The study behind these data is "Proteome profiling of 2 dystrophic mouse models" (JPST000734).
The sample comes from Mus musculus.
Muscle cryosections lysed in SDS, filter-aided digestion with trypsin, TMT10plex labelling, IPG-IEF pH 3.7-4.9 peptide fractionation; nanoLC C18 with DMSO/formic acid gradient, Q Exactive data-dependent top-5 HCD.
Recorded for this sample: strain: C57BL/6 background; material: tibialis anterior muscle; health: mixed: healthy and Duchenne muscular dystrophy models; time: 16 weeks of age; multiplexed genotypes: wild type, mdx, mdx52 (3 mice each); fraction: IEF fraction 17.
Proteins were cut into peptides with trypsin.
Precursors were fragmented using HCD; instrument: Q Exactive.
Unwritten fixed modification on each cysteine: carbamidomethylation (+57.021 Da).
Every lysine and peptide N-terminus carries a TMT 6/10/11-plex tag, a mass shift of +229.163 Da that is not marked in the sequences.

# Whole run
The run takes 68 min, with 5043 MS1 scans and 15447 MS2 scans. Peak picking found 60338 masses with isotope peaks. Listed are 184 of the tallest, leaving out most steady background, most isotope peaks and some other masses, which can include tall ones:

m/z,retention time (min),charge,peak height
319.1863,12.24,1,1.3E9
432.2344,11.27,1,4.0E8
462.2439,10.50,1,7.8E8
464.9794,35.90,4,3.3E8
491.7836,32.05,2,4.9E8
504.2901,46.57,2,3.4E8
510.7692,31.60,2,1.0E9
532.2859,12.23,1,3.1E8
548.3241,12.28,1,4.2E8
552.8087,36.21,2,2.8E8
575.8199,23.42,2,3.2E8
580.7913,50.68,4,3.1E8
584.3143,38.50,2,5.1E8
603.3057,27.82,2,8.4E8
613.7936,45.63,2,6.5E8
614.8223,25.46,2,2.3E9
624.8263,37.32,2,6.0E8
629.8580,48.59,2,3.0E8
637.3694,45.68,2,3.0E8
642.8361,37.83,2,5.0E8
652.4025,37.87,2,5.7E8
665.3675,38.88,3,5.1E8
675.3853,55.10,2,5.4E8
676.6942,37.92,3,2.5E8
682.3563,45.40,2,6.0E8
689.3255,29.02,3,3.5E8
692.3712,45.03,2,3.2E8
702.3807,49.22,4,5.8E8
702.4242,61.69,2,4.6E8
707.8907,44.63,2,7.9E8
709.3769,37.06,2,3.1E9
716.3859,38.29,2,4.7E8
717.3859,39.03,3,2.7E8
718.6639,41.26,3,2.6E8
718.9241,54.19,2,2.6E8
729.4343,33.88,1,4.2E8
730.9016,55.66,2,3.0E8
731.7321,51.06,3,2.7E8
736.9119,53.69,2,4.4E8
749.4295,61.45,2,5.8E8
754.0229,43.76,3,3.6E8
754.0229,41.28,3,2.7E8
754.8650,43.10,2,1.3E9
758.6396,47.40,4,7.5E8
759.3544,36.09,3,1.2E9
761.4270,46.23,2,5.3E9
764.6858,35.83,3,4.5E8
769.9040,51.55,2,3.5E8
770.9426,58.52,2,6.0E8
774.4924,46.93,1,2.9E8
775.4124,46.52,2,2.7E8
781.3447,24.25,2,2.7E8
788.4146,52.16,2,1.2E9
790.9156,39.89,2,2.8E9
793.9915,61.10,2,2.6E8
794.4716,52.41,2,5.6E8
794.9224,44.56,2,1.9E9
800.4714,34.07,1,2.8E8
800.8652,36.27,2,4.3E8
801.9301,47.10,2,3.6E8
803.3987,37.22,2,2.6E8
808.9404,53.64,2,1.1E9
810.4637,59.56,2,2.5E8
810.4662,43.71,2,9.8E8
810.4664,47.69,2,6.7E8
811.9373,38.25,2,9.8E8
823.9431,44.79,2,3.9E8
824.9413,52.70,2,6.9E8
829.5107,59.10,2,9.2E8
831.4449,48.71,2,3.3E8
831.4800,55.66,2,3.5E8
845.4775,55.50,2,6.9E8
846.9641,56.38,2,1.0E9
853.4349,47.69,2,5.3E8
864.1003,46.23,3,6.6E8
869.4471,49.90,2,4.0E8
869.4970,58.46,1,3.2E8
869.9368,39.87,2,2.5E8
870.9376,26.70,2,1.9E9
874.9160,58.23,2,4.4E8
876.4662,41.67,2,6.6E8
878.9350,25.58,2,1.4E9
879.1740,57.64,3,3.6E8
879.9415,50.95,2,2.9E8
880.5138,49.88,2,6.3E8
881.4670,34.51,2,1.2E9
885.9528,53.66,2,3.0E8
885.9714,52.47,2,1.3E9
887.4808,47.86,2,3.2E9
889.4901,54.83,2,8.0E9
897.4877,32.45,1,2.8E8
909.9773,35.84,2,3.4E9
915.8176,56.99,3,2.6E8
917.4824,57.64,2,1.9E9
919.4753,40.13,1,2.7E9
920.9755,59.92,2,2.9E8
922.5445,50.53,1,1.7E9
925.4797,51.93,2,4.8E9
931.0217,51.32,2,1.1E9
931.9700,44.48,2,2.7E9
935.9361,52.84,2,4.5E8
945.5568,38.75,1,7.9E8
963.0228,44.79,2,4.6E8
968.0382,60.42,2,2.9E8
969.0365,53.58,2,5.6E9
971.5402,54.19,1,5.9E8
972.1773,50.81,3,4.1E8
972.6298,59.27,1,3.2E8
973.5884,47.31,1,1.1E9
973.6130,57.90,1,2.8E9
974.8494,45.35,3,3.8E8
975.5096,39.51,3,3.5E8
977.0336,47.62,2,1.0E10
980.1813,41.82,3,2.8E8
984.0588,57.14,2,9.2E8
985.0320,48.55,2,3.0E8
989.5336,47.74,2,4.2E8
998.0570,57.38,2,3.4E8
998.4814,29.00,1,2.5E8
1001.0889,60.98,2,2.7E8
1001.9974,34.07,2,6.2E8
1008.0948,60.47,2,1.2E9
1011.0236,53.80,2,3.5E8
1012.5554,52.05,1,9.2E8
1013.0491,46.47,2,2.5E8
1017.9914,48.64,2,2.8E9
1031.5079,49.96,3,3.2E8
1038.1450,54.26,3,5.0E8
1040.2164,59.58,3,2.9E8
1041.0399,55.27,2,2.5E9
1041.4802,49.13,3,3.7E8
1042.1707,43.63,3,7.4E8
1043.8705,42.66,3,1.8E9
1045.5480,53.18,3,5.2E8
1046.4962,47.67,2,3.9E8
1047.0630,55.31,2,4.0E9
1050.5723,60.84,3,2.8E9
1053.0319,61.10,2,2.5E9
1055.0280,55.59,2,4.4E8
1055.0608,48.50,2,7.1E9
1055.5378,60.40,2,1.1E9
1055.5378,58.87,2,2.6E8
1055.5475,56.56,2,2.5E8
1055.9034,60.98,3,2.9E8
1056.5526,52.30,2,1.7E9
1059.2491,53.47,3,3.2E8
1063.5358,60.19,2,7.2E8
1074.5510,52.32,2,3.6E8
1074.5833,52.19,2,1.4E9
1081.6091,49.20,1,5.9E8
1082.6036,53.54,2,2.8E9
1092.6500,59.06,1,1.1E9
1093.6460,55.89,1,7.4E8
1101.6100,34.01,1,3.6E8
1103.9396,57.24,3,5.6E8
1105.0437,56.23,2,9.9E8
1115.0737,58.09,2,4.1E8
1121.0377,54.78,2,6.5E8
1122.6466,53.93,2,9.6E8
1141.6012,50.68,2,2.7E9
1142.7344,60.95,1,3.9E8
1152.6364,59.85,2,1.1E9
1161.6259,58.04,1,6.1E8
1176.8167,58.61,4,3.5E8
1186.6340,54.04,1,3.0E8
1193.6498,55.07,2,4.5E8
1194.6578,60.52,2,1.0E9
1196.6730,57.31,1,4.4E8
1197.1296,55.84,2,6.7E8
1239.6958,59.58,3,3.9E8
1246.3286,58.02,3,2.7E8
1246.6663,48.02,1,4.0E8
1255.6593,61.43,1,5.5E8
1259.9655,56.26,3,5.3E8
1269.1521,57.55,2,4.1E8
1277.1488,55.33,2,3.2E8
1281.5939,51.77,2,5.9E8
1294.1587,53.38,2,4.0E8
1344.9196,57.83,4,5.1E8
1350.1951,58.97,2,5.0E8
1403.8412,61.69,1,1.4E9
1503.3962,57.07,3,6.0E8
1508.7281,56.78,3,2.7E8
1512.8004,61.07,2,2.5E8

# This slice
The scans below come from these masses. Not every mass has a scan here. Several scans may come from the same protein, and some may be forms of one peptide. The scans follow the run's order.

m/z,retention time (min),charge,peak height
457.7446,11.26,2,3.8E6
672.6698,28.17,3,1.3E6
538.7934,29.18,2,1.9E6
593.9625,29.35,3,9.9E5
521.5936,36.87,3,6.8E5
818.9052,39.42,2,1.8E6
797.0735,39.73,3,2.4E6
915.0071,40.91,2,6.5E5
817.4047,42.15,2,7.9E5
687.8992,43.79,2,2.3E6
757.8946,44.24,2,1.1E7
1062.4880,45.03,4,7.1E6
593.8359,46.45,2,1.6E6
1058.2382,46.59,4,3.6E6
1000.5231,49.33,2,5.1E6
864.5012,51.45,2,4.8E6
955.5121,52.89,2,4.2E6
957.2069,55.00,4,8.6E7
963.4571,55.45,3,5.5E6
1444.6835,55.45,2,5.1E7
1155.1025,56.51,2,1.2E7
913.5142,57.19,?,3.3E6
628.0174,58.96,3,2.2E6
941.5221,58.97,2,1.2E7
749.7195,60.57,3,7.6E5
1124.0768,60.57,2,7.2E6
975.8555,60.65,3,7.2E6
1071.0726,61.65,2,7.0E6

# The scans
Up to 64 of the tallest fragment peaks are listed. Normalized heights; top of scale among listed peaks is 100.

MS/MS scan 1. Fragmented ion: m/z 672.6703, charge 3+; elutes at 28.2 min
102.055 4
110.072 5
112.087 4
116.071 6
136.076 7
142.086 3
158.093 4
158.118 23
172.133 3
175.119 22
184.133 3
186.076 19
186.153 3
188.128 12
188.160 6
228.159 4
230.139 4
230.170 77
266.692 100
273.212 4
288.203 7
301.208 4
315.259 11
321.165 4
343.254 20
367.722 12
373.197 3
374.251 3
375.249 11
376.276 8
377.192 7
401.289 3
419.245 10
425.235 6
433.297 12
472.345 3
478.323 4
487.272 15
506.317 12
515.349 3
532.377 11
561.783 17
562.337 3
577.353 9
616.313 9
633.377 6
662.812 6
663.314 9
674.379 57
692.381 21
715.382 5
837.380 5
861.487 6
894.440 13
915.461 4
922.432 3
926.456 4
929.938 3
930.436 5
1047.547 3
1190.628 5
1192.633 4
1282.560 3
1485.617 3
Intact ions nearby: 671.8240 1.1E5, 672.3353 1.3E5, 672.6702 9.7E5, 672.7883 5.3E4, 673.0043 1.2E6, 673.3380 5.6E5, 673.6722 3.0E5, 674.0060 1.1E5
Shortlist: {"LYADSDSGEDSDKR": "99%"}
Peaks accounted for: 175.119: y(1), 532.377: y(2), 266.692: y(2)²⁺, 367.722: y(4)²⁺, 425.235: y(5)²⁺, 561.783: y(8)²⁺, 662.812: y(10)²⁺, 837.380: y(13)²⁺, 343.254: b(1), 506.317: b(2), 577.353: b(3), 692.381: b(4), 894.440: b(6), 1282.560: b(10), 158.093: y(1)-NH3, 515.349: y(2)-NH3, 315.259: a(1), 478.323: a(2), 102.055: immonium E, 112.087: immonium R-NH3, 136.076: immonium Y, 230.170: tag ion, 663.314: y(10)²⁺+i

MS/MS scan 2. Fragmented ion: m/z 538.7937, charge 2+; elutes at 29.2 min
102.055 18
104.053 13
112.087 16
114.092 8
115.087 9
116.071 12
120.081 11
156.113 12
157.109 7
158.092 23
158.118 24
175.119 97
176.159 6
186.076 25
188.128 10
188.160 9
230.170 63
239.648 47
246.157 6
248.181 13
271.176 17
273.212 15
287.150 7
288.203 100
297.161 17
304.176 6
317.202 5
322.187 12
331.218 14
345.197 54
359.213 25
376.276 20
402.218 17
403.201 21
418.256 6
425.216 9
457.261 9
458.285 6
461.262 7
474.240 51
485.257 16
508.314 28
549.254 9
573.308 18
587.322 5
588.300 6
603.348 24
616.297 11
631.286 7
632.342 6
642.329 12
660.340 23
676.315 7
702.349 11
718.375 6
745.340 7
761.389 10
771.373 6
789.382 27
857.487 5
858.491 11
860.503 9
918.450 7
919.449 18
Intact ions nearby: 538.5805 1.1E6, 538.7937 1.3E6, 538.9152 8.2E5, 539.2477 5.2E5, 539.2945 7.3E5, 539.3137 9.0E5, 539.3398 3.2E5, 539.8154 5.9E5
Shortlist: {"EDVSELR": "98%"}
Peaks accounted for: 175.119: y(1), 288.203: y(2), 603.348: y(5), 718.375: y(6), 359.213: b(1), 474.240: b(2), 573.308: b(3), 660.340: b(4), 789.382: b(5), 157.109: y(1)-H2O, 158.092: y(1)-NH3, 271.176: y(2)-NH3, 642.329: b(4)-H2O, 771.373: b(5)-H2O, 331.218: a(1), 632.342: a(4), 761.389: a(5), 102.055: immonium E, 112.087: immonium R-NH3, 230.170: tag ion

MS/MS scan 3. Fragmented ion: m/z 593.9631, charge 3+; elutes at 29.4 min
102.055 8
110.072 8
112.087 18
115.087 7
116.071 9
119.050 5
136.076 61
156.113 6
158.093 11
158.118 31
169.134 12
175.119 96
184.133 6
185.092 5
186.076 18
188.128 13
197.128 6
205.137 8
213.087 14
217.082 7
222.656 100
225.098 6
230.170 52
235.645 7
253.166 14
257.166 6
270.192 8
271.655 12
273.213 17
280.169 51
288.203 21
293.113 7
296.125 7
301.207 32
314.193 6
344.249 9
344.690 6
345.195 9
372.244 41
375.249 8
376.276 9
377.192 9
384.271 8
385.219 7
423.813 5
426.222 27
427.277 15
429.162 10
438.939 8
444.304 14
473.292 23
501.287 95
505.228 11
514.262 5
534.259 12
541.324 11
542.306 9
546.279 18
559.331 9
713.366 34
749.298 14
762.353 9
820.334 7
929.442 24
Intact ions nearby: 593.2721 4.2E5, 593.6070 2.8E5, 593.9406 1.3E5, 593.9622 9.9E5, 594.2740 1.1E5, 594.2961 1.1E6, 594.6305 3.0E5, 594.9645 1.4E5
Shortlist: {"AAEPDTDYEN(deam)LRR": "99%"}
Peaks accounted for: 175.119: y(1), 444.304: y(3), 222.656: y(3)²⁺, 559.331: y(4), 280.169: y(4)²⁺, 344.690: y(5)²⁺, 426.222: y(6)²⁺, 534.259: y(8)²⁺, 301.207: b(1), 372.244: b(2), 501.287: b(3), 713.366: b(5), 929.442: b(7), 158.093: y(1)-NH3, 314.193: y(2)-NH3, 427.277: y(3)-NH3, 541.324: y(4)-H2O, 542.306: y(4)-NH3, 271.655: y(4)-NH3²⁺, 273.213: a(1), 344.249: a(2), 473.292: a(3), 185.092: int. PD-CO, 213.087: int. PD, 217.082: int. DT, 270.192: int. LR, 293.113: int. YE, 385.219: int. N(deam)LR, 429.162: int. PDTD, 514.262: int. EN(deam)LR, 102.055: immonium E, 112.087: immonium R-NH3, 136.076: immonium Y, 230.170: tag ion

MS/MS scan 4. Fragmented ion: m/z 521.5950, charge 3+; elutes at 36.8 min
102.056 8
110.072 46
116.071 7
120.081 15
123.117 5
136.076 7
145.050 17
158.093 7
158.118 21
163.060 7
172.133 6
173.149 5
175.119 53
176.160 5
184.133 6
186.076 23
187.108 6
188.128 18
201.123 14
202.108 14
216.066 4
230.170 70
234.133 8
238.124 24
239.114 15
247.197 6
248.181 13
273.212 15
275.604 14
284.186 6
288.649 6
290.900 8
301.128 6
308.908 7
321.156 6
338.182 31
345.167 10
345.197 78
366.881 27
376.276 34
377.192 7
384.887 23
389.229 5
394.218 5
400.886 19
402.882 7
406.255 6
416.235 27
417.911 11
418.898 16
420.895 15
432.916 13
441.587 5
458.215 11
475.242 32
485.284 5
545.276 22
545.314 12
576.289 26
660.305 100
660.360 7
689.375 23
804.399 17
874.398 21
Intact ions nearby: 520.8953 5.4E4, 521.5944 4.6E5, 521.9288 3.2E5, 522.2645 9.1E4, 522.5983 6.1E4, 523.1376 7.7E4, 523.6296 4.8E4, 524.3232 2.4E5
Shortlist: {"DAEDVDLTHYR": "99%"}
Peaks accounted for: 175.119: y(1), 338.182: y(2), 475.242: y(3), 238.124: y(3)²⁺, 576.289: y(4), 288.649: y(4)²⁺, 689.375: y(5), 804.399: y(6), 345.197: b(1), 416.235: b(2), 545.276: b(3), 660.305: b(4), 874.398: b(6), 158.093: y(1)-NH3, 321.156: y(2)-NH3, 458.215: y(3)-NH3, 239.114: int. TH, 301.128: int. HY, 102.056: immonium E, 110.072: immonium H, 136.076: immonium Y, 230.170: tag ion

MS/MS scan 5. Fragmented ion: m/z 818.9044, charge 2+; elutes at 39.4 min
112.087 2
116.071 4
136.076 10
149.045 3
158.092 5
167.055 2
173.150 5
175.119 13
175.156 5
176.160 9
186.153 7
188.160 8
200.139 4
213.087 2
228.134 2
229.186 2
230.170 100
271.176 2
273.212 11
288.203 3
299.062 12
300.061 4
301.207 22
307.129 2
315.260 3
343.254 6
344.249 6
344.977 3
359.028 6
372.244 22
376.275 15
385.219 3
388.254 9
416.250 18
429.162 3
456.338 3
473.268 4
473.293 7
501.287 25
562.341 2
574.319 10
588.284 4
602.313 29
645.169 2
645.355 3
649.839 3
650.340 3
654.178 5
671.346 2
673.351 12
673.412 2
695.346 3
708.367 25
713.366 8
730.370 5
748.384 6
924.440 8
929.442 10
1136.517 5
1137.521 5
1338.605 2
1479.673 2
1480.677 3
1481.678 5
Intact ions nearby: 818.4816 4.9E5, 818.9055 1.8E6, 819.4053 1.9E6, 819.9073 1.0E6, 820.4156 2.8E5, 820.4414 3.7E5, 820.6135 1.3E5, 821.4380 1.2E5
Against scan 3, the neutral mass is about 143.07 Da lighter. Recurring here: scan 3's b(1), b(2), b(3), b(5), b(7) and y(1).
Shortlist: {"AAEPDTDYE(me)NLR": "90%"}
Peaks accounted for: 175.119: y(1), 288.203: y(2), 708.367: y(5), 924.440: y(7), 1136.517: y(9), 301.207: b(1), 372.244: b(2), 501.287: b(3), 713.366: b(5), 929.442: b(7), 158.092: y(1)-NH3, 271.176: y(2)-NH3, 385.219: y(3)-NH3, 273.212: a(1), 344.249: a(2), 473.293: a(3), 429.162: int. PDTD, 112.087: immonium R-NH3, 136.076: immonium Y, 230.170: tag ion, 1137.521: y(9)+i

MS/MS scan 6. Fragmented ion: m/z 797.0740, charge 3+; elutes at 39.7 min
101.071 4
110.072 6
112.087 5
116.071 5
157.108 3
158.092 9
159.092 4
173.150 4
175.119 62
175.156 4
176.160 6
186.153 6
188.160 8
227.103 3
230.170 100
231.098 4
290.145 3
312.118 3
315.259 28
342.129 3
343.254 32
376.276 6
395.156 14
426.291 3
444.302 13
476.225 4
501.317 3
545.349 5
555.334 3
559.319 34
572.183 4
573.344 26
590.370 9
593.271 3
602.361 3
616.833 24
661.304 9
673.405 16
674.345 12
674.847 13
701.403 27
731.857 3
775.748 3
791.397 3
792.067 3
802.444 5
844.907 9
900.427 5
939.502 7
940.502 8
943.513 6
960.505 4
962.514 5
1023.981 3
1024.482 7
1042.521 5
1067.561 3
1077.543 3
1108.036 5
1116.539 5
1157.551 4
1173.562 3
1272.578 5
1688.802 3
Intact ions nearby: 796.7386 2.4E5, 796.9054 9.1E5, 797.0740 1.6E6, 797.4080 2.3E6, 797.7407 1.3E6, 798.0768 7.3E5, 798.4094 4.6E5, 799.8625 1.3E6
Shortlist: {"ITEQPEDDDVKGQWDR": "99%"}
Peaks accounted for: 175.119: y(1), 290.145: y(2), 476.225: y(3), 661.304: y(5), 559.319: y(7)²⁺, 616.833: y(8)²⁺, 674.345: y(9)²⁺, 731.857: y(10)²⁺, 1688.802: y(12), 844.907: y(12)²⁺, 1023.981: y(15)²⁺, 343.254: b(1), 444.302: b(2), 573.344: b(3), 701.403: b(4), 1042.521: b(7), 1157.551: b(8), 1272.578: b(9), 157.108: y(1)-H2O, 158.092: y(1)-NH3, 900.427: y(13)-NH3²⁺, 426.291: b(2)-H2O, 555.334: b(3)-H2O, 315.259: a(1), 545.349: a(3), 673.405: a(4), 791.397: precursor-NH3³⁺, 227.103: int. PE, 231.098: int. TE, 342.129: int. PED, 572.183: int. PEDDD, 101.071: immonium Q, 112.087: immonium R-NH3, 159.092: immonium W, 230.170: tag ion, 674.847: y(9)²⁺+i

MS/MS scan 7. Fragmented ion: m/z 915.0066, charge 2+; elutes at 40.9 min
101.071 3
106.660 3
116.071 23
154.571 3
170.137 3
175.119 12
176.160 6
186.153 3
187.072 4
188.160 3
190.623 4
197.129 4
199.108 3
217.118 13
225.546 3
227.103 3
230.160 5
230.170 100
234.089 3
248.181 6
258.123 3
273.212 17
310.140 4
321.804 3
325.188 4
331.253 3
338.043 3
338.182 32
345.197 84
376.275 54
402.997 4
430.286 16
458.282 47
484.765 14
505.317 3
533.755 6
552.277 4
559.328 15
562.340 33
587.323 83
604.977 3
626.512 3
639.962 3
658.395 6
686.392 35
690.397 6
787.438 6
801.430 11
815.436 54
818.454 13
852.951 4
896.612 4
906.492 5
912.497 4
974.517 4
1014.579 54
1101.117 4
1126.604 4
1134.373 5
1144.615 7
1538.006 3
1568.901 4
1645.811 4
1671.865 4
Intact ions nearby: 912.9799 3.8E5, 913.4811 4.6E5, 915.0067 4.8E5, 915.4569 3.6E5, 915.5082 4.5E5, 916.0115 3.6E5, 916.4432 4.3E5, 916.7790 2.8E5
Shortlist: {"DIEVEPVQQGEK": "99%"}
Peaks accounted for: 376.275: y(1), 505.317: y(2), 562.340: y(3), 690.397: y(4), 818.454: y(5), 1014.579: y(7), 345.197: b(1), 458.282: b(2), 587.323: b(3), 686.392: b(4), 815.436: b(5), 801.430: y(5)-NH3, 1126.604: y(8)-NH3, 430.286: a(2), 559.328: a(3), 658.395: a(4), 787.438: a(5), 906.492: precursor-NH3²⁺, 187.072: int. GE, 197.129: int. PV, 199.108: int. EP-CO, 227.103: int. EP, 325.188: int. PVQ, 101.071: immonium Q, 230.170: tag ion

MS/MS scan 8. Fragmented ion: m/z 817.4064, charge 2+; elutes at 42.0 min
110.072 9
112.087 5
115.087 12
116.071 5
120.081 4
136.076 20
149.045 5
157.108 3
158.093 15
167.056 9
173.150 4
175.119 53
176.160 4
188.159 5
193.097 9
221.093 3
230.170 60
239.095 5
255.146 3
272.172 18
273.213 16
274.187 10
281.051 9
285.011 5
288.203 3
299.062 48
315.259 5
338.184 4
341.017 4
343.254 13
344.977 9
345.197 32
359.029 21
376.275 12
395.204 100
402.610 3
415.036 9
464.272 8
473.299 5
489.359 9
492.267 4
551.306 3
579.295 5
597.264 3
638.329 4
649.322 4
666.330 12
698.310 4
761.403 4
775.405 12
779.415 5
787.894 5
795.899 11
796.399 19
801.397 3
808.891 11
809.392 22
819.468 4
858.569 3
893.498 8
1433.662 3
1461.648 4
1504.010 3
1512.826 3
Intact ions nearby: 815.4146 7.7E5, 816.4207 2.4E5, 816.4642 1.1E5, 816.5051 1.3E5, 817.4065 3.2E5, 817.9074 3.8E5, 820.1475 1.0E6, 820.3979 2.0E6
Shortlist: {"DFSSLRTSDGYR at M+1": "90%"}
Peaks accounted for: 175.119: y(1), 338.184: y(2), 395.204: y(3), 597.264: y(5), 698.310: y(6), 345.197: b(1), 492.267: b(2), 579.295: b(3), 666.330: b(4), 779.415: b(5), 157.108: y(1)-H2O, 158.093: y(1)-NH3, 761.403: b(5)-H2O, 464.272: a(2), 551.306: a(3), 112.087: immonium R-NH3, 120.081: immonium F, 136.076: immonium Y, 230.170: tag ion

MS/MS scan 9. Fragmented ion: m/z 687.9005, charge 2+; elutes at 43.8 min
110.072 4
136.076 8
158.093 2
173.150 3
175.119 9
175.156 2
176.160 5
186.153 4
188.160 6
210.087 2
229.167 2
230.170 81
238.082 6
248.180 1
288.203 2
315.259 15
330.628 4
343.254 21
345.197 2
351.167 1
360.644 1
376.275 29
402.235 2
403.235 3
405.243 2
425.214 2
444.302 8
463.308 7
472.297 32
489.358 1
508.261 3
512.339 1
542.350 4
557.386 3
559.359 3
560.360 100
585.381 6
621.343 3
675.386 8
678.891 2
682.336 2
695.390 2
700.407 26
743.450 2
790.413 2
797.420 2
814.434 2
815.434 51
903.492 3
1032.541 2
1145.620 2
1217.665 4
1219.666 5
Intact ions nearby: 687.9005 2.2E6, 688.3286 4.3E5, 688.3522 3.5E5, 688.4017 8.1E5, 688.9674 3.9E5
Shortlist: {"LELDDPSK": "99%"}
Peaks accounted for: 376.275: y(1), 463.308: y(2), 560.360: y(3), 675.386: y(4), 790.413: y(5), 903.492: y(6), 1032.541: y(7), 343.254: b(1), 472.297: b(2), 585.381: b(3), 700.407: b(4), 815.434: b(5), 542.350: y(3)-H2O, 508.261: y(7)-NH3²⁺, 797.420: b(5)-H2O, 315.259: a(1), 444.302: a(2), 557.386: a(3), 678.891: precursor-H2O²⁺, 230.170: tag ion

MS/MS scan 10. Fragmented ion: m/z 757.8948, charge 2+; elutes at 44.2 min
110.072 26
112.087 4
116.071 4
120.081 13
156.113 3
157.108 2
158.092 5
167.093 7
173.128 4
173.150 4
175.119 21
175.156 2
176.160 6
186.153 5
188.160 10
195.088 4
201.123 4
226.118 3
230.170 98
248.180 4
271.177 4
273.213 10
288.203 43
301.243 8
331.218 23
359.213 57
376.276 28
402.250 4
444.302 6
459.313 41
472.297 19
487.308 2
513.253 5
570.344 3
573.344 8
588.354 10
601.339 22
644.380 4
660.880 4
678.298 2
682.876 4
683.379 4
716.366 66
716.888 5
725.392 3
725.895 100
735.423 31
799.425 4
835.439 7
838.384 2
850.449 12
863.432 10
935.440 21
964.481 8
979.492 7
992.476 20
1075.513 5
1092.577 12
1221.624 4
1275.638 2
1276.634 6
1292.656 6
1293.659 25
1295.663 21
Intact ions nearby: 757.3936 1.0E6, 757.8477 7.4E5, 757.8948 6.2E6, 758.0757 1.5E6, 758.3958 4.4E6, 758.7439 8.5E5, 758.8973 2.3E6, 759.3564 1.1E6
Shortlist: {"ELEDFEM(ox)K": "99%"}
Peaks accounted for: 376.276: y(1), 799.425: y(4), 359.213: b(1), 472.297: b(2), 601.339: b(3), 716.366: b(4), 863.432: b(5), 992.476: b(6), 459.313: y(2)-CH4SO, 588.354: y(3)-CH4SO, 735.423: y(4)-CH4SO, 850.449: y(5)-CH4SO, 979.492: y(6)-CH4SO, 1092.577: y(7)-CH4SO, 1075.513: b(7)-CH4SO, 331.218: a(1), 444.302: a(2), 573.344: a(3), 835.439: a(5), 964.481: a(6), 725.895: precursor-CH4SO²⁺, 120.081: immonium F, 230.170: tag ion

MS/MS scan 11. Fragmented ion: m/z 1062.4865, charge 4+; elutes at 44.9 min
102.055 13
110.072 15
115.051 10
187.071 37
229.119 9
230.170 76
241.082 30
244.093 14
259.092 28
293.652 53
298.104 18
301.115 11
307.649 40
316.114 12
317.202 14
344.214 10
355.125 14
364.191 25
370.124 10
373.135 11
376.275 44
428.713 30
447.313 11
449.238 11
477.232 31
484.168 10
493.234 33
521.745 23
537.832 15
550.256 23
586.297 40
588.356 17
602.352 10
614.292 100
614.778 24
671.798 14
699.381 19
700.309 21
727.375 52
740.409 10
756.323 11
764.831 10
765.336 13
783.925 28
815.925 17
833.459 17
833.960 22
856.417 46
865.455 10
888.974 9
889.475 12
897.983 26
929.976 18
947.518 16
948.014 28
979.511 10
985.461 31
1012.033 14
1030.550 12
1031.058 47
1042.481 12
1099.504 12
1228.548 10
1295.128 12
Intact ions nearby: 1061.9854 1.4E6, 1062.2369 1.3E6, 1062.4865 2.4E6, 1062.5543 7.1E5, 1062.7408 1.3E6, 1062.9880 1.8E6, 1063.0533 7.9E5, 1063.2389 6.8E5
Shortlist: {"SCHLEEGGENGEEGGEEEEVEVSFEEKEM(ox)EK at M+2": "99%"}
Peaks accounted for: 376.275: y(1), 815.925: y(9)²⁺, 865.455: y(10)²⁺, 929.976: y(11)²⁺, 979.511: y(12)²⁺, 317.202: b(1), 477.232: b(2), 614.292: b(3), 307.649: b(3)²⁺, 727.375: b(4), 364.191: b(4)²⁺, 856.417: b(5), 428.713: b(5)²⁺, 985.461: b(6), 493.234: b(6)²⁺, 1042.481: b(7), 521.745: b(7)²⁺, 1099.504: b(8), 550.256: b(8)²⁺, 1228.548: b(9), 614.778: b(9)²⁺, 671.798: b(10)²⁺, 700.309: b(11)²⁺, 764.831: b(12)²⁺, 588.356: y(3)-CH4SO, 783.925: y(9)-CH4SO²⁺, 833.459: y(10)-CH4SO²⁺, 897.983: y(11)-CH4SO²⁺, 947.518: y(12)-CH4SO²⁺, 756.323: b(12)-NH3²⁺, 449.238: a(2), 586.297: a(3), 699.381: a(4), 115.051: int. GG, 187.071: int. EG, 229.119: int. EV, 241.082: int. EE-H2O, 244.093: int. EN, 259.092: int. EE, 298.104: int. EEG-H2O, 301.115: int. GEN, 316.114: int. EEG, 373.135: int. EEGG, 102.055: immonium E, 110.072: immonium H, 230.170: tag ion, 765.336: b(12)²⁺+i, 833.960: y(10)-CH4SO²⁺+i, 948.014: y(12)-CH4SO²⁺+i

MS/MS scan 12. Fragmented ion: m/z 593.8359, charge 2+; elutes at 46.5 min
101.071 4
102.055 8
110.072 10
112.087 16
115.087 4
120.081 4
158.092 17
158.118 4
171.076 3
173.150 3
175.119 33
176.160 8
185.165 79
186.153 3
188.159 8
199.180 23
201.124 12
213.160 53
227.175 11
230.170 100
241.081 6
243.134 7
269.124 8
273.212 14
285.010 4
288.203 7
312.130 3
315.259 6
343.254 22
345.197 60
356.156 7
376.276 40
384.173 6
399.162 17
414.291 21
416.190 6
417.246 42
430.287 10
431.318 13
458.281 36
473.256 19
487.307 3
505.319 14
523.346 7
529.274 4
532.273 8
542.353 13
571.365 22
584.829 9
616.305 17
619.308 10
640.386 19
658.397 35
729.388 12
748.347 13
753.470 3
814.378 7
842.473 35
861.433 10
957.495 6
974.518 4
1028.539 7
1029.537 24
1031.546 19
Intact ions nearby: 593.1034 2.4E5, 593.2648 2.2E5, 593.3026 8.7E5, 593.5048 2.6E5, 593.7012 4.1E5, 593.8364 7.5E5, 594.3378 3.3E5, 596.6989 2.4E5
Shortlist: {"DLLSISD(-h2o)GR": "85%", "something else": "15%"}
Peaks accounted for: 175.119: y(1), 416.190: y(4), 529.274: y(5), 616.305: y(6), 729.388: y(7), 842.473: y(8), 345.197: b(1), 458.281: b(2), 571.365: b(3), 658.397: b(4), 158.092: y(1)-NH3, 312.130: y(3)-NH3, 399.162: y(4)-NH3, 640.386: b(4)-H2O, 753.470: b(5)-H2O, 430.287: a(2), 584.829: precursor-H2O²⁺, 112.087: immonium R-NH3, 230.170: tag ion

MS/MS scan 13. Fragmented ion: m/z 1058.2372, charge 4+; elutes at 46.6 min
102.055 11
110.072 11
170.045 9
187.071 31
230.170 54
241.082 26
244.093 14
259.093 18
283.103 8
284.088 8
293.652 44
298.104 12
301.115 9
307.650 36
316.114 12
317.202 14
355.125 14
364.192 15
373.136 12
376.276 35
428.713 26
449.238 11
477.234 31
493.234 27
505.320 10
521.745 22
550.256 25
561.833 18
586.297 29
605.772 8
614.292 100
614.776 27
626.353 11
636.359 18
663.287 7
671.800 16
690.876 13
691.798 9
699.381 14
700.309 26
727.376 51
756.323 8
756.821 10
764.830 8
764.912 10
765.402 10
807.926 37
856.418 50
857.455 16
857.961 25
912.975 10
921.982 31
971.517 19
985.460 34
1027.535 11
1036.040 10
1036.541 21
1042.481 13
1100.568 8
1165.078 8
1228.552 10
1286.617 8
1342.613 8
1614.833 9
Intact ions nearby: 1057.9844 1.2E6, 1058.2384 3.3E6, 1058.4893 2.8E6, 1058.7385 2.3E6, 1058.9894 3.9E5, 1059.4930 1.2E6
Shortlist: {"SCHLEEGGENGEEGGEEEEVEVSFEEKEMEK at M+1": "99%"}
Peaks accounted for: 376.276: y(1), 505.320: y(2), 636.359: y(3), 765.402: y(4), 561.833: y(5)²⁺, 626.353: y(6)²⁺, 690.876: y(7)²⁺, 1614.833: y(9), 807.926: y(9)²⁺, 857.455: y(10)²⁺, 921.982: y(11)²⁺, 971.517: y(12)²⁺, 1036.040: y(13)²⁺, 1100.568: y(14)²⁺, 1165.078: y(15)²⁺, 1286.617: y(18)²⁺, 317.202: b(1), 477.234: b(2), 614.292: b(3), 307.650: b(3)²⁺, 727.376: b(4), 364.192: b(4)²⁺, 856.418: b(5), 428.713: b(5)²⁺, 985.460: b(6), 493.234: b(6)²⁺, 1042.481: b(7), 521.745: b(7)²⁺, 550.256: b(8)²⁺, 1228.552: b(9), 614.776: b(9)²⁺, 671.800: b(10)²⁺, 700.309: b(11)²⁺, 764.830: b(12)²⁺, 912.975: y(11)-H2O²⁺, 605.772: b(9)-H2O²⁺, 663.287: b(10)-NH3²⁺, 691.798: b(11)-NH3²⁺, 756.323: b(12)-NH3²⁺, 449.238: a(2), 586.297: a(3), 699.381: a(4), 187.071: int. EG, 241.082: int. EE-H2O, 244.093: int. EN, 259.093: int. EE, 283.103: int. GEN-H2O, 298.104: int. EEG-H2O, 301.115: int. GEN, 316.114: int. EEG, 373.136: int. EEGG, 102.055: immonium E, 110.072: immonium H, 230.170: tag ion, 756.821: b(12)-NH3²⁺+i, 857.961: y(10)²⁺+i, 1036.541: y(13)²⁺+i

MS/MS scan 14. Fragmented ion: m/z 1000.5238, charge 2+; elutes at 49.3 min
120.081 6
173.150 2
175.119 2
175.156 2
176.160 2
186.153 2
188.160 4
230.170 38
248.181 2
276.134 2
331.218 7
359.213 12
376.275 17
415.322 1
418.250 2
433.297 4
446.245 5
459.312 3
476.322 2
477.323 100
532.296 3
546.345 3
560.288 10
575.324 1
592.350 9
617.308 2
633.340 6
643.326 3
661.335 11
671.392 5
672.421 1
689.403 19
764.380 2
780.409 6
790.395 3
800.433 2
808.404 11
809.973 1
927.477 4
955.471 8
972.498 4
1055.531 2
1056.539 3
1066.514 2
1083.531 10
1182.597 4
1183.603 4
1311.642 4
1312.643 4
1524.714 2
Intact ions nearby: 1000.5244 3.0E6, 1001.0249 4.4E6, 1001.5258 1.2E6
Shortlist: {"ESNTFFQVEPN(deam)TK": "99%"}
Peaks accounted for: 376.275: y(1), 477.323: y(2), 592.350: y(3), 689.403: y(4), 359.213: b(1), 446.245: b(2), 560.288: b(3), 661.335: b(4), 808.404: b(5), 955.471: b(6), 1083.531: b(7), 1182.597: b(8), 1311.642: b(9), 459.312: y(2)-H2O, 575.324: y(3)-NH3, 671.392: y(4)-H2O, 800.433: y(5)-H2O, 643.326: b(4)-H2O, 790.395: b(5)-H2O, 1066.514: b(7)-NH3, 331.218: a(1), 418.250: a(2), 532.296: a(3), 633.340: a(4), 780.409: a(5), 927.477: a(6), 1055.531: a(7), 276.134: int. FQ, 120.081: immonium F, 230.170: tag ion, 1183.603: b(8)+i, 1312.643: b(9)+i

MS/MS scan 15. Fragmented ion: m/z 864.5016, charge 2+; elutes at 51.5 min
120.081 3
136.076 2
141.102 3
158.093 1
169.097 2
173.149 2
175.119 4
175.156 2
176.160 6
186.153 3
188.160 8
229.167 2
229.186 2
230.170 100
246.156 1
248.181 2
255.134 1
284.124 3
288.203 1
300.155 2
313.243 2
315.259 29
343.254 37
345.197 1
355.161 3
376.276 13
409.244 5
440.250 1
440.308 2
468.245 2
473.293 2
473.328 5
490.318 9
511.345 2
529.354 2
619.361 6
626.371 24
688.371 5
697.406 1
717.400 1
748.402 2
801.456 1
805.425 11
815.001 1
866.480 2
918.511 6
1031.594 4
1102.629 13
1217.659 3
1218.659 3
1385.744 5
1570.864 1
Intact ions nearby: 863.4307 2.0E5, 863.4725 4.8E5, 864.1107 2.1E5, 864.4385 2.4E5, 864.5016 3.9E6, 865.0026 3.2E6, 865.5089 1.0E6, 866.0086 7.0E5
Shortlist: {"LPAN(deam)ALLGEENK": "99%"}
Peaks accounted for: 376.276: y(1), 490.318: y(2), 619.361: y(3), 748.402: y(4), 805.425: y(5), 918.511: y(6), 1031.594: y(7), 1102.629: y(8), 1217.659: y(9), 1385.744: y(11), 343.254: b(1), 440.308: b(2), 511.345: b(3), 626.371: b(4), 697.406: b(5), 473.293: y(2)-NH3, 315.259: a(1), 141.102: int. PA-CO, 169.097: int. PA, 284.124: int. PAN(deam), 300.155: int. N(deam)AL, 355.161: int. PAN(deam)A, 468.245: int. PAN(deam)AL, 230.170: tag ion, 1218.659: y(9)+i

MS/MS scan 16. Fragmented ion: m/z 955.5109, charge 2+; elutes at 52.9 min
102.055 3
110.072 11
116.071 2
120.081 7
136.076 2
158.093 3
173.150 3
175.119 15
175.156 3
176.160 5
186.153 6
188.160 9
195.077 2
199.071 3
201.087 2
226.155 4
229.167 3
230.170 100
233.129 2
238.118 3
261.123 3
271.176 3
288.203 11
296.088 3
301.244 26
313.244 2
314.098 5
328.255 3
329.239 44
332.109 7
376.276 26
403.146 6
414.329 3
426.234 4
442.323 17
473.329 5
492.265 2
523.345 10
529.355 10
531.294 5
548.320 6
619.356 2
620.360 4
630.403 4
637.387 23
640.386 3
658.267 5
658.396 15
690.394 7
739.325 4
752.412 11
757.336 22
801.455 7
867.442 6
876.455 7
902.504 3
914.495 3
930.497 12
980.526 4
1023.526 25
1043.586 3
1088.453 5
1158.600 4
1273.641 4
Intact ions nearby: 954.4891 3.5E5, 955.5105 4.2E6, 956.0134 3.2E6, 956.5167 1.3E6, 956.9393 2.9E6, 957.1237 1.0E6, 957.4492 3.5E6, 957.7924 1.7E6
Shortlist: {"VLSEE(me)EIDDNFK": "85%", "something else": "15%"}
Peaks accounted for: 376.276: y(1), 523.345: y(2), 637.387: y(3), 752.412: y(4), 867.442: y(5), 980.526: y(6), 329.239: b(1), 442.323: b(2), 529.355: b(3), 658.396: b(4), 801.455: b(5), 930.497: b(6), 1043.586: b(7), 1158.600: b(8), 1273.641: b(9), 620.360: y(3)-NH3, 640.386: b(4)-H2O, 301.244: a(1), 414.329: a(2), 630.403: a(4), 902.504: a(6), 102.055: immonium E, 120.081: immonium F, 230.170: tag ion

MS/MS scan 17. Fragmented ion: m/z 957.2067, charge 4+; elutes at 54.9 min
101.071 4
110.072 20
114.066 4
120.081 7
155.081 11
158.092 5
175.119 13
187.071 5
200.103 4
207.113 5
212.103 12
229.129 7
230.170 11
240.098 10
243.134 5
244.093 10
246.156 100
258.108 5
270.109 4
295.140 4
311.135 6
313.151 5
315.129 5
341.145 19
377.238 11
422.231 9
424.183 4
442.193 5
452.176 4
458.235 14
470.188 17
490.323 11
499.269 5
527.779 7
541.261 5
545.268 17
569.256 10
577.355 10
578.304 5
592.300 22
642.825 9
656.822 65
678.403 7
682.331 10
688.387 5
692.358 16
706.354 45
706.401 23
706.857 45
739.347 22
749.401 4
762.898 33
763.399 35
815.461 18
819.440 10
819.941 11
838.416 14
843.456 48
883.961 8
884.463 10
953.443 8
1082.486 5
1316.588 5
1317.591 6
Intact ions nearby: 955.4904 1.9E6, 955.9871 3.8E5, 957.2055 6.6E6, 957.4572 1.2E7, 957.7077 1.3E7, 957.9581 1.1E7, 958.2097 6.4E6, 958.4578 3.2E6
Shortlist: {"FLSEHPGGEEVLLEQAGADATESFEDVGHSPDAR": "99%"}
Peaks accounted for: 175.119: y(1), 246.156: y(2), 458.235: y(4), 545.268: y(5), 682.331: y(6), 739.347: y(7), 838.416: y(8), 953.443: y(9), 1082.486: y(10), 1316.588: y(12), 377.238: b(1), 490.323: b(2), 577.355: b(3), 706.401: b(4), 843.456: b(5), 422.231: b(5)²⁺, 499.269: b(7)²⁺, 527.779: b(8)²⁺, 592.300: b(9)²⁺, 656.822: b(10)²⁺, 706.354: b(11)²⁺, 762.898: b(12)²⁺, 819.440: b(13)²⁺, 883.961: b(14)²⁺, 158.092: y(1)-NH3, 229.129: y(2)-NH3, 688.387: b(4)-H2O, 678.403: a(4), 815.461: a(5), 155.081: int. PG, 187.071: int. GE, 200.103: int. QA, 212.103: int. PGG, 240.098: int. EQ-H2O, 243.134: int. LE, 244.093: int. GGE, 258.108: int. EQ, 315.129: int. AGAD, 341.145: int. PGGE, 470.188: int. PGGEE, 569.256: int. PGGEEV, 101.071: immonium Q, 110.072: immonium H, 120.081: immonium F, 230.170: tag ion, 706.857: b(11)²⁺+i, 763.399: b(12)²⁺+i, 819.941: b(13)²⁺+i, 884.463: b(14)²⁺+i, 1317.591: y(12)+i

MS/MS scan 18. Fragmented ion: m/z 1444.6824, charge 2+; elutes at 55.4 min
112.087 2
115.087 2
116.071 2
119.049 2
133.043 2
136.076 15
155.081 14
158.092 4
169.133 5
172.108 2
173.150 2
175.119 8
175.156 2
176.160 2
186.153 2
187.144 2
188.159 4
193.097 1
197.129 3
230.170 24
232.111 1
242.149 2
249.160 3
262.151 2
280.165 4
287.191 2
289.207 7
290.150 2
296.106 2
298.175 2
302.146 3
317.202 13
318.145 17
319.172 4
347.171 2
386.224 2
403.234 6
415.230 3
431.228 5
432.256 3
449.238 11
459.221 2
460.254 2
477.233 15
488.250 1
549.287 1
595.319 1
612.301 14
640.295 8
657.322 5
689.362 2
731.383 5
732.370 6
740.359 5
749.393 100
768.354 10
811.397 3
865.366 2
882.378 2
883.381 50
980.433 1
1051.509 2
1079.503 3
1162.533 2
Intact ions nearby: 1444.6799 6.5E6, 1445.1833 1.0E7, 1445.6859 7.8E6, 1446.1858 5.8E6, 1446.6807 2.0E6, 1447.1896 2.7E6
Shortlist: {"SCYQDPVTLQLACVCDPGYIGSR": "99%"}
Peaks accounted for: 175.119: y(1), 262.151: y(2), 319.172: y(3), 432.256: y(4), 595.319: y(5), 749.393: y(7), 317.202: b(1), 477.233: b(2), 640.295: b(3), 768.354: b(4), 883.381: b(5), 980.433: b(6), 1079.503: b(7), 158.092: y(1)-NH3, 302.146: y(3)-NH3, 415.230: y(4)-NH3, 731.383: y(7)-H2O, 732.370: y(7)-NH3, 459.221: b(2)-H2O, 865.366: b(5)-H2O, 1162.533: b(8)-H2O, 289.207: a(1), 449.238: a(2), 612.301: a(3), 740.359: a(4), 1051.509: a(7), 155.081: int. PG, 169.133: int. PV-CO, 197.129: int. PV, 242.149: int. LQ, 280.165: int. PVT-H2O, 298.175: int. PVT, 318.145: int. PGY, 431.228: int. PGYI, 488.250: int. PGYIG, 112.087: immonium R-NH3, 133.043: immonium C(cam), 136.076: immonium Y, 230.170: tag ion

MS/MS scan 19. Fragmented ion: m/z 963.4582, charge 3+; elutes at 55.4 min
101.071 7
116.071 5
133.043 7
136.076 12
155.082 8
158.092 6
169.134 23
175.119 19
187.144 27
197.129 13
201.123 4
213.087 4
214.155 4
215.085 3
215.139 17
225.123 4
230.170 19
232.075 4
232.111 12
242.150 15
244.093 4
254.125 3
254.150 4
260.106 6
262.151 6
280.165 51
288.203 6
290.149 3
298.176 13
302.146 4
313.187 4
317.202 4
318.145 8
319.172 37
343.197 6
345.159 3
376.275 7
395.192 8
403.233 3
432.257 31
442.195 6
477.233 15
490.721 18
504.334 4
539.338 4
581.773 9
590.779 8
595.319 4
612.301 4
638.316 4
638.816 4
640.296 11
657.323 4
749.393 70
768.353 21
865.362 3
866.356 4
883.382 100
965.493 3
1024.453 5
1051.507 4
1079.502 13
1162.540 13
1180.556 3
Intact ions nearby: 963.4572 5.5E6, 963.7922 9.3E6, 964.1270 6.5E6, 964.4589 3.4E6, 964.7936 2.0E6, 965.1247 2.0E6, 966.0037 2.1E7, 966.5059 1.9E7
The same neutral mass as scan 18, at another charge and at about the same time. The peaks in common include that scan's b(5), b(7), y(1), y(2), y(3), y(4), y(5) and y(7).
Shortlist: {"SCYQDPVTLQLACVCDPGYIGSR": "99%"}
Peaks accounted for: 175.119: y(1), 262.151: y(2), 319.172: y(3), 432.257: y(4), 595.319: y(5), 749.393: y(7), 1024.453: y(9), 317.202: b(1), 477.233: b(2), 640.296: b(3), 768.353: b(4), 883.382: b(5), 1079.502: b(7), 1180.556: b(8), 158.092: y(1)-NH3, 302.146: y(3)-NH3, 866.356: b(5)-NH3, 1162.540: b(8)-H2O, 612.301: a(3), 1051.507: a(7), 155.082: int. PG, 169.134: int. PV-CO, 187.144: int. TL-CO, 197.129: int. PV, 201.123: int. VT, 213.087: int. DP, 214.155: int. LQ-CO, 215.139: int. TL, 232.075: int. AC, 232.111: int. CV-CO, 242.150: int. LQ, 244.093: int. QD, 260.106: int. CV, 280.165: int. PVT-H2O, 298.176: int. PVT, 313.187: int. QLA, 318.145: int. PGY, 343.197: int. TLQ, 345.159: int. LAC, 101.071: immonium Q, 133.043: immonium C(cam), 136.076: immonium Y, 230.170: tag ion

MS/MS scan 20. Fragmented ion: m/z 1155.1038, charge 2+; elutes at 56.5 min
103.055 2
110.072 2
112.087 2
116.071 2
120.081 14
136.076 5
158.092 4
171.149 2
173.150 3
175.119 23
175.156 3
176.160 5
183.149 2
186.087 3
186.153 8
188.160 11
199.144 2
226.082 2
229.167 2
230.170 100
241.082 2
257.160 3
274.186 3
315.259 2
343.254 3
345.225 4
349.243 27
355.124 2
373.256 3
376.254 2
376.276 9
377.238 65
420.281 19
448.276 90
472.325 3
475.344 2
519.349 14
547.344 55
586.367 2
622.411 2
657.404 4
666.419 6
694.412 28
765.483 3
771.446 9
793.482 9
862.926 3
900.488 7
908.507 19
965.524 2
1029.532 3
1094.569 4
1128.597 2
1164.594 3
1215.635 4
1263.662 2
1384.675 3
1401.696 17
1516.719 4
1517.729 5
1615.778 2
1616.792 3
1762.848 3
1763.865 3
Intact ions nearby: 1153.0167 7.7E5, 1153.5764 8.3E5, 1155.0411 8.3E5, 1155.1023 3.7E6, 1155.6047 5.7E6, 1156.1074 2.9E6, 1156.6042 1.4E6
Shortlist: {"FAVFVN(deam)GESVEENANVVVR": "99%"}
Peaks accounted for: 175.119: y(1), 274.186: y(2), 373.256: y(3), 472.325: y(4), 586.367: y(5), 657.404: y(6), 771.446: y(7), 900.488: y(8), 1029.532: y(9), 1128.597: y(10), 1215.635: y(11), 1401.696: y(13), 1516.719: y(14), 1615.778: y(15), 1762.848: y(16), 377.238: b(1), 448.276: b(2), 547.344: b(3), 694.412: b(4), 793.482: b(5), 908.507: b(6), 965.524: b(7), 1094.569: b(8), 158.092: y(1)-NH3, 257.160: y(2)-NH3, 1384.675: y(13)-NH3, 349.243: a(1), 420.281: a(2), 519.349: a(3), 666.419: a(4), 765.483: a(5), 171.149: int. VV-CO, 186.087: int. NA, 199.144: int. VV, 112.087: immonium R-NH3, 120.081: immonium F, 230.170: tag ion, 1517.729: y(14)+i, 1616.792: y(15)+i, 1763.865: y(16)+i

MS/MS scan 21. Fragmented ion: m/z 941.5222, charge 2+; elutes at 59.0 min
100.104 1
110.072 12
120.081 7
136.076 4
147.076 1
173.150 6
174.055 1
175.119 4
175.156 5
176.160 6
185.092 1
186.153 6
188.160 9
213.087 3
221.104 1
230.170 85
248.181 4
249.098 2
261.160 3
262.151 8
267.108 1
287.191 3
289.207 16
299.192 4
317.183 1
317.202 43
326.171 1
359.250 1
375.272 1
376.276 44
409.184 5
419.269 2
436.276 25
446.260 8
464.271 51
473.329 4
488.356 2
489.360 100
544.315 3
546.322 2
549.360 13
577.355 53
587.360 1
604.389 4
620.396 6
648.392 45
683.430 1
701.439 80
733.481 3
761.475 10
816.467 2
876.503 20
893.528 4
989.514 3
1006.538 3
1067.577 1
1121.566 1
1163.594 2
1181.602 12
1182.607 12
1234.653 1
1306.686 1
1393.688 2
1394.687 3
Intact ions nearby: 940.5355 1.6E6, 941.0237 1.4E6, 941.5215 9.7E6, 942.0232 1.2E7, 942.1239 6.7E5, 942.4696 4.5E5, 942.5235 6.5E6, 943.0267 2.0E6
Shortlist: {"SFLALDW(kyn)DPDLK": "90%"}
Peaks accounted for: 376.276: y(1), 489.360: y(2), 604.389: y(3), 701.439: y(4), 816.467: y(5), 1006.538: y(6), 1121.566: y(7), 1234.653: y(8), 317.202: b(1), 464.271: b(2), 577.355: b(3), 648.392: b(4), 761.475: b(5), 876.503: b(6), 1181.602: b(8), 1393.688: b(10), 359.250: y(1)-NH3, 587.360: y(3)-NH3, 683.430: y(4)-H2O, 989.514: y(6)-NH3, 446.260: b(2)-H2O, 1163.594: b(8)-H2O, 289.207: a(1), 436.276: a(2), 549.360: a(3), 620.396: a(4), 733.481: a(5), 185.092: int. DP-CO, 213.087: int. DP, 261.160: int. FL, 326.171: int. PDL, 120.081: immonium F, 230.170: tag ion, 1182.607: b(8)+i, 1394.687: b(10)+i

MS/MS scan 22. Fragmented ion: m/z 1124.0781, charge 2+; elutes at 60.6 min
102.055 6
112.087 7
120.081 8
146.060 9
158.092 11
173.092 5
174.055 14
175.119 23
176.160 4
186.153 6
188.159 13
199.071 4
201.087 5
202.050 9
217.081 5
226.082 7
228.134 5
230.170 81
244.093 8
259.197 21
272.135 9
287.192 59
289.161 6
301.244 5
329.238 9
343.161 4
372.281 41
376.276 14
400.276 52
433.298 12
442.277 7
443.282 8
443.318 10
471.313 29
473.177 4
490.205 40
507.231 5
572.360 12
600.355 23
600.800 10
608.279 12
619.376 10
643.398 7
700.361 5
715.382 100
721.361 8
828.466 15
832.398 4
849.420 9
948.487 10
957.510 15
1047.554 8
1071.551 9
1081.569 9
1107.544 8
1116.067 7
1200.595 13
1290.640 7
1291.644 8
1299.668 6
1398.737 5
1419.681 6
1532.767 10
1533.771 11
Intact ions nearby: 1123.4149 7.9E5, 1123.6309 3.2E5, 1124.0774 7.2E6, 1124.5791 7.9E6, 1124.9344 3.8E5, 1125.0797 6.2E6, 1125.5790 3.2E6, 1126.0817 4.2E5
Shortlist: {"GLAEDIENEVVQITW(diox)NR": "90%"}
Peaks accounted for: 175.119: y(1), 289.161: y(2), 507.231: y(3), 608.279: y(4), 721.361: y(5), 849.420: y(6), 948.487: y(7), 1047.554: y(8), 1290.640: y(10), 1419.681: y(11), 1532.767: y(12), 287.192: b(1), 400.276: b(2), 471.313: b(3), 600.355: b(4), 715.382: b(5), 828.466: b(6), 957.510: b(7), 1071.551: b(8), 1200.595: b(9), 1299.668: b(10), 1398.737: b(11), 158.092: y(1)-NH3, 272.135: y(2)-NH3, 490.205: y(3)-NH3, 832.398: y(6)-NH3, 259.197: a(1), 372.281: a(2), 443.318: a(3), 572.360: a(4), 173.092: int. AE-CO, 201.087: int. AE, 226.082: int. EN-H2O, 228.134: int. VQ, 244.093: int. EN, 343.161: int. NEV, 102.055: immonium E, 112.087: immonium R-NH3, 230.170: tag ion, 1291.644: y(10)+i, 1533.771: y(12)+i

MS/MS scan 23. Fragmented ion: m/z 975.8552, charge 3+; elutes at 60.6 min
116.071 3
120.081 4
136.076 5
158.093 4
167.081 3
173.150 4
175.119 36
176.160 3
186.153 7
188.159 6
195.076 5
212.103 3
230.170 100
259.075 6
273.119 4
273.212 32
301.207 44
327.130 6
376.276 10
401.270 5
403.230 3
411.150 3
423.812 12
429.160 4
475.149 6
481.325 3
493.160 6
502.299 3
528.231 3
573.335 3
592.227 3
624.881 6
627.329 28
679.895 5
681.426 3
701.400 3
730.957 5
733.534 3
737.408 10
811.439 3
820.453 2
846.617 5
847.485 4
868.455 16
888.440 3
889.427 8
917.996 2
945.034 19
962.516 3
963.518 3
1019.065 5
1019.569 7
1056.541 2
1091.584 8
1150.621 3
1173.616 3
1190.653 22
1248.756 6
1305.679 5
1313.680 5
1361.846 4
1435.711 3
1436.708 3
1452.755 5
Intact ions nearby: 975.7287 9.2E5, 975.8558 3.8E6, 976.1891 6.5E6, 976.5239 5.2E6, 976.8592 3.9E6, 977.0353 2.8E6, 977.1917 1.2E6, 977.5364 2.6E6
Shortlist: {"APNDFNLKDFN(deam)VGGYIQAVLDR": "99%"}
Peaks accounted for: 175.119: y(1), 403.230: y(3), 502.299: y(4), 573.335: y(5), 701.400: y(6), 1091.584: y(10), 1190.653: y(11), 1305.679: y(12), 1452.755: y(13), 1019.569: y(16)²⁺, 301.207: b(1), 627.329: b(4), 888.440: b(6), 679.895: b(8)²⁺, 737.408: b(9)²⁺, 868.455: b(11)²⁺, 917.996: b(12)²⁺, 1056.541: b(15)²⁺, 158.093: y(1)-NH3, 273.119: y(2)-NH3, 1173.616: y(11)-NH3, 1435.711: y(13)-NH3, 273.212: a(1), 212.103: int. PN, 327.130: int. PND, 120.081: immonium F, 136.076: immonium Y, 230.170: tag ion, 1436.708: y(13)-NH3+i

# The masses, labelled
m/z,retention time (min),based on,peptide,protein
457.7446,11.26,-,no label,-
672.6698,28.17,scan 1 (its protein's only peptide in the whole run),LYADSDSGEDSDKR,Kif1c (rests on one peptide)
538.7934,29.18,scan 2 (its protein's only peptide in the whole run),EDVSELR,Med28 (rests on one peptide)
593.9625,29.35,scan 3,AAEPDTDYEN(deam)LRR,Ryr1
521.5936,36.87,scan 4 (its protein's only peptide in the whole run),DAEDVDLTHYR,Ppp1r7 (rests on one peptide)
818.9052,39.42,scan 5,AAEPDTDYE(me)NLR,Ryr1
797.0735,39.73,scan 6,ITEQPEDDDVKGQWDR,Ryr1
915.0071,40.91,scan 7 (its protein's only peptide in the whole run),DIEVEPVQQGEK,Rock1 (rests on one peptide)
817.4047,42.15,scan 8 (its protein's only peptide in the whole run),DFSSLRTSDGYR at M+1,Usp2 (rests on one peptide)
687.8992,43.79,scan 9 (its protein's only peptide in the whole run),LELDDPSK,Acacb (rests on one peptide)
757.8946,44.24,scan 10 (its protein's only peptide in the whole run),ELEDFEM(ox)K,Abcf2 (rests on one peptide)
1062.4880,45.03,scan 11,SCHLEEGGENGEEGGEEEEVEVSFEEKEM(ox)EK at M+2,Ryr1
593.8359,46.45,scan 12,DLLSISD(-h2o)GR,Mlf1
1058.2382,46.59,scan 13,SCHLEEGGENGEEGGEEEEVEVSFEEKEMEK at M+1,Ryr1
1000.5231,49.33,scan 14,ESNTFFQVEPN(deam)TK,Ryr1
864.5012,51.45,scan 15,LPAN(deam)ALLGEENK,Acadl
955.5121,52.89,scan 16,VLSEE(me)EIDDNFK,Capn1
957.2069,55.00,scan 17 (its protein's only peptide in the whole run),FLSEHPGGEEVLLEQAGADATESFEDVGHSPDAR,Cyb5b (rests on one peptide)
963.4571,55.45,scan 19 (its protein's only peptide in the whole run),SCYQDPVTLQLACVCDPGYIGSR,Lamb1 (rests on one peptide)
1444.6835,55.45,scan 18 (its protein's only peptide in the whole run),SCYQDPVTLQLACVCDPGYIGSR,Lamb1 (rests on one peptide)
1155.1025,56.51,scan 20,FAVFVN(deam)GESVEENANVVVR,Ryr1
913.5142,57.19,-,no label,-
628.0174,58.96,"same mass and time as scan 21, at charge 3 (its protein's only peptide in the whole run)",SFLALDW(kyn)DPDLK,Usp15 (rests on one peptide)
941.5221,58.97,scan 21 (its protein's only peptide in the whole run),SFLALDW(kyn)DPDLK,Usp15 (rests on one peptide)
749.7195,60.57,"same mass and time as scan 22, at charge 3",GLAEDIENEVVQITW(diox)NR,Eftud2
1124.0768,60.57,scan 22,GLAEDIENEVVQITW(diox)NR,Eftud2
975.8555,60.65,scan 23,APNDFNLKDFN(deam)VGGYIQAVLDR,Pygm
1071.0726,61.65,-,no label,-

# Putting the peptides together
- Scans 3, 5, 6, 11, 13, 14 and 20: 6 peptides of Ryanodine receptor 1 (Ryr1, E9PZQ0). These scans cover residues 1326-1338, 1536-1548, 2338-2356, 3733-3763 and 4686-4701 of its 5035 residues.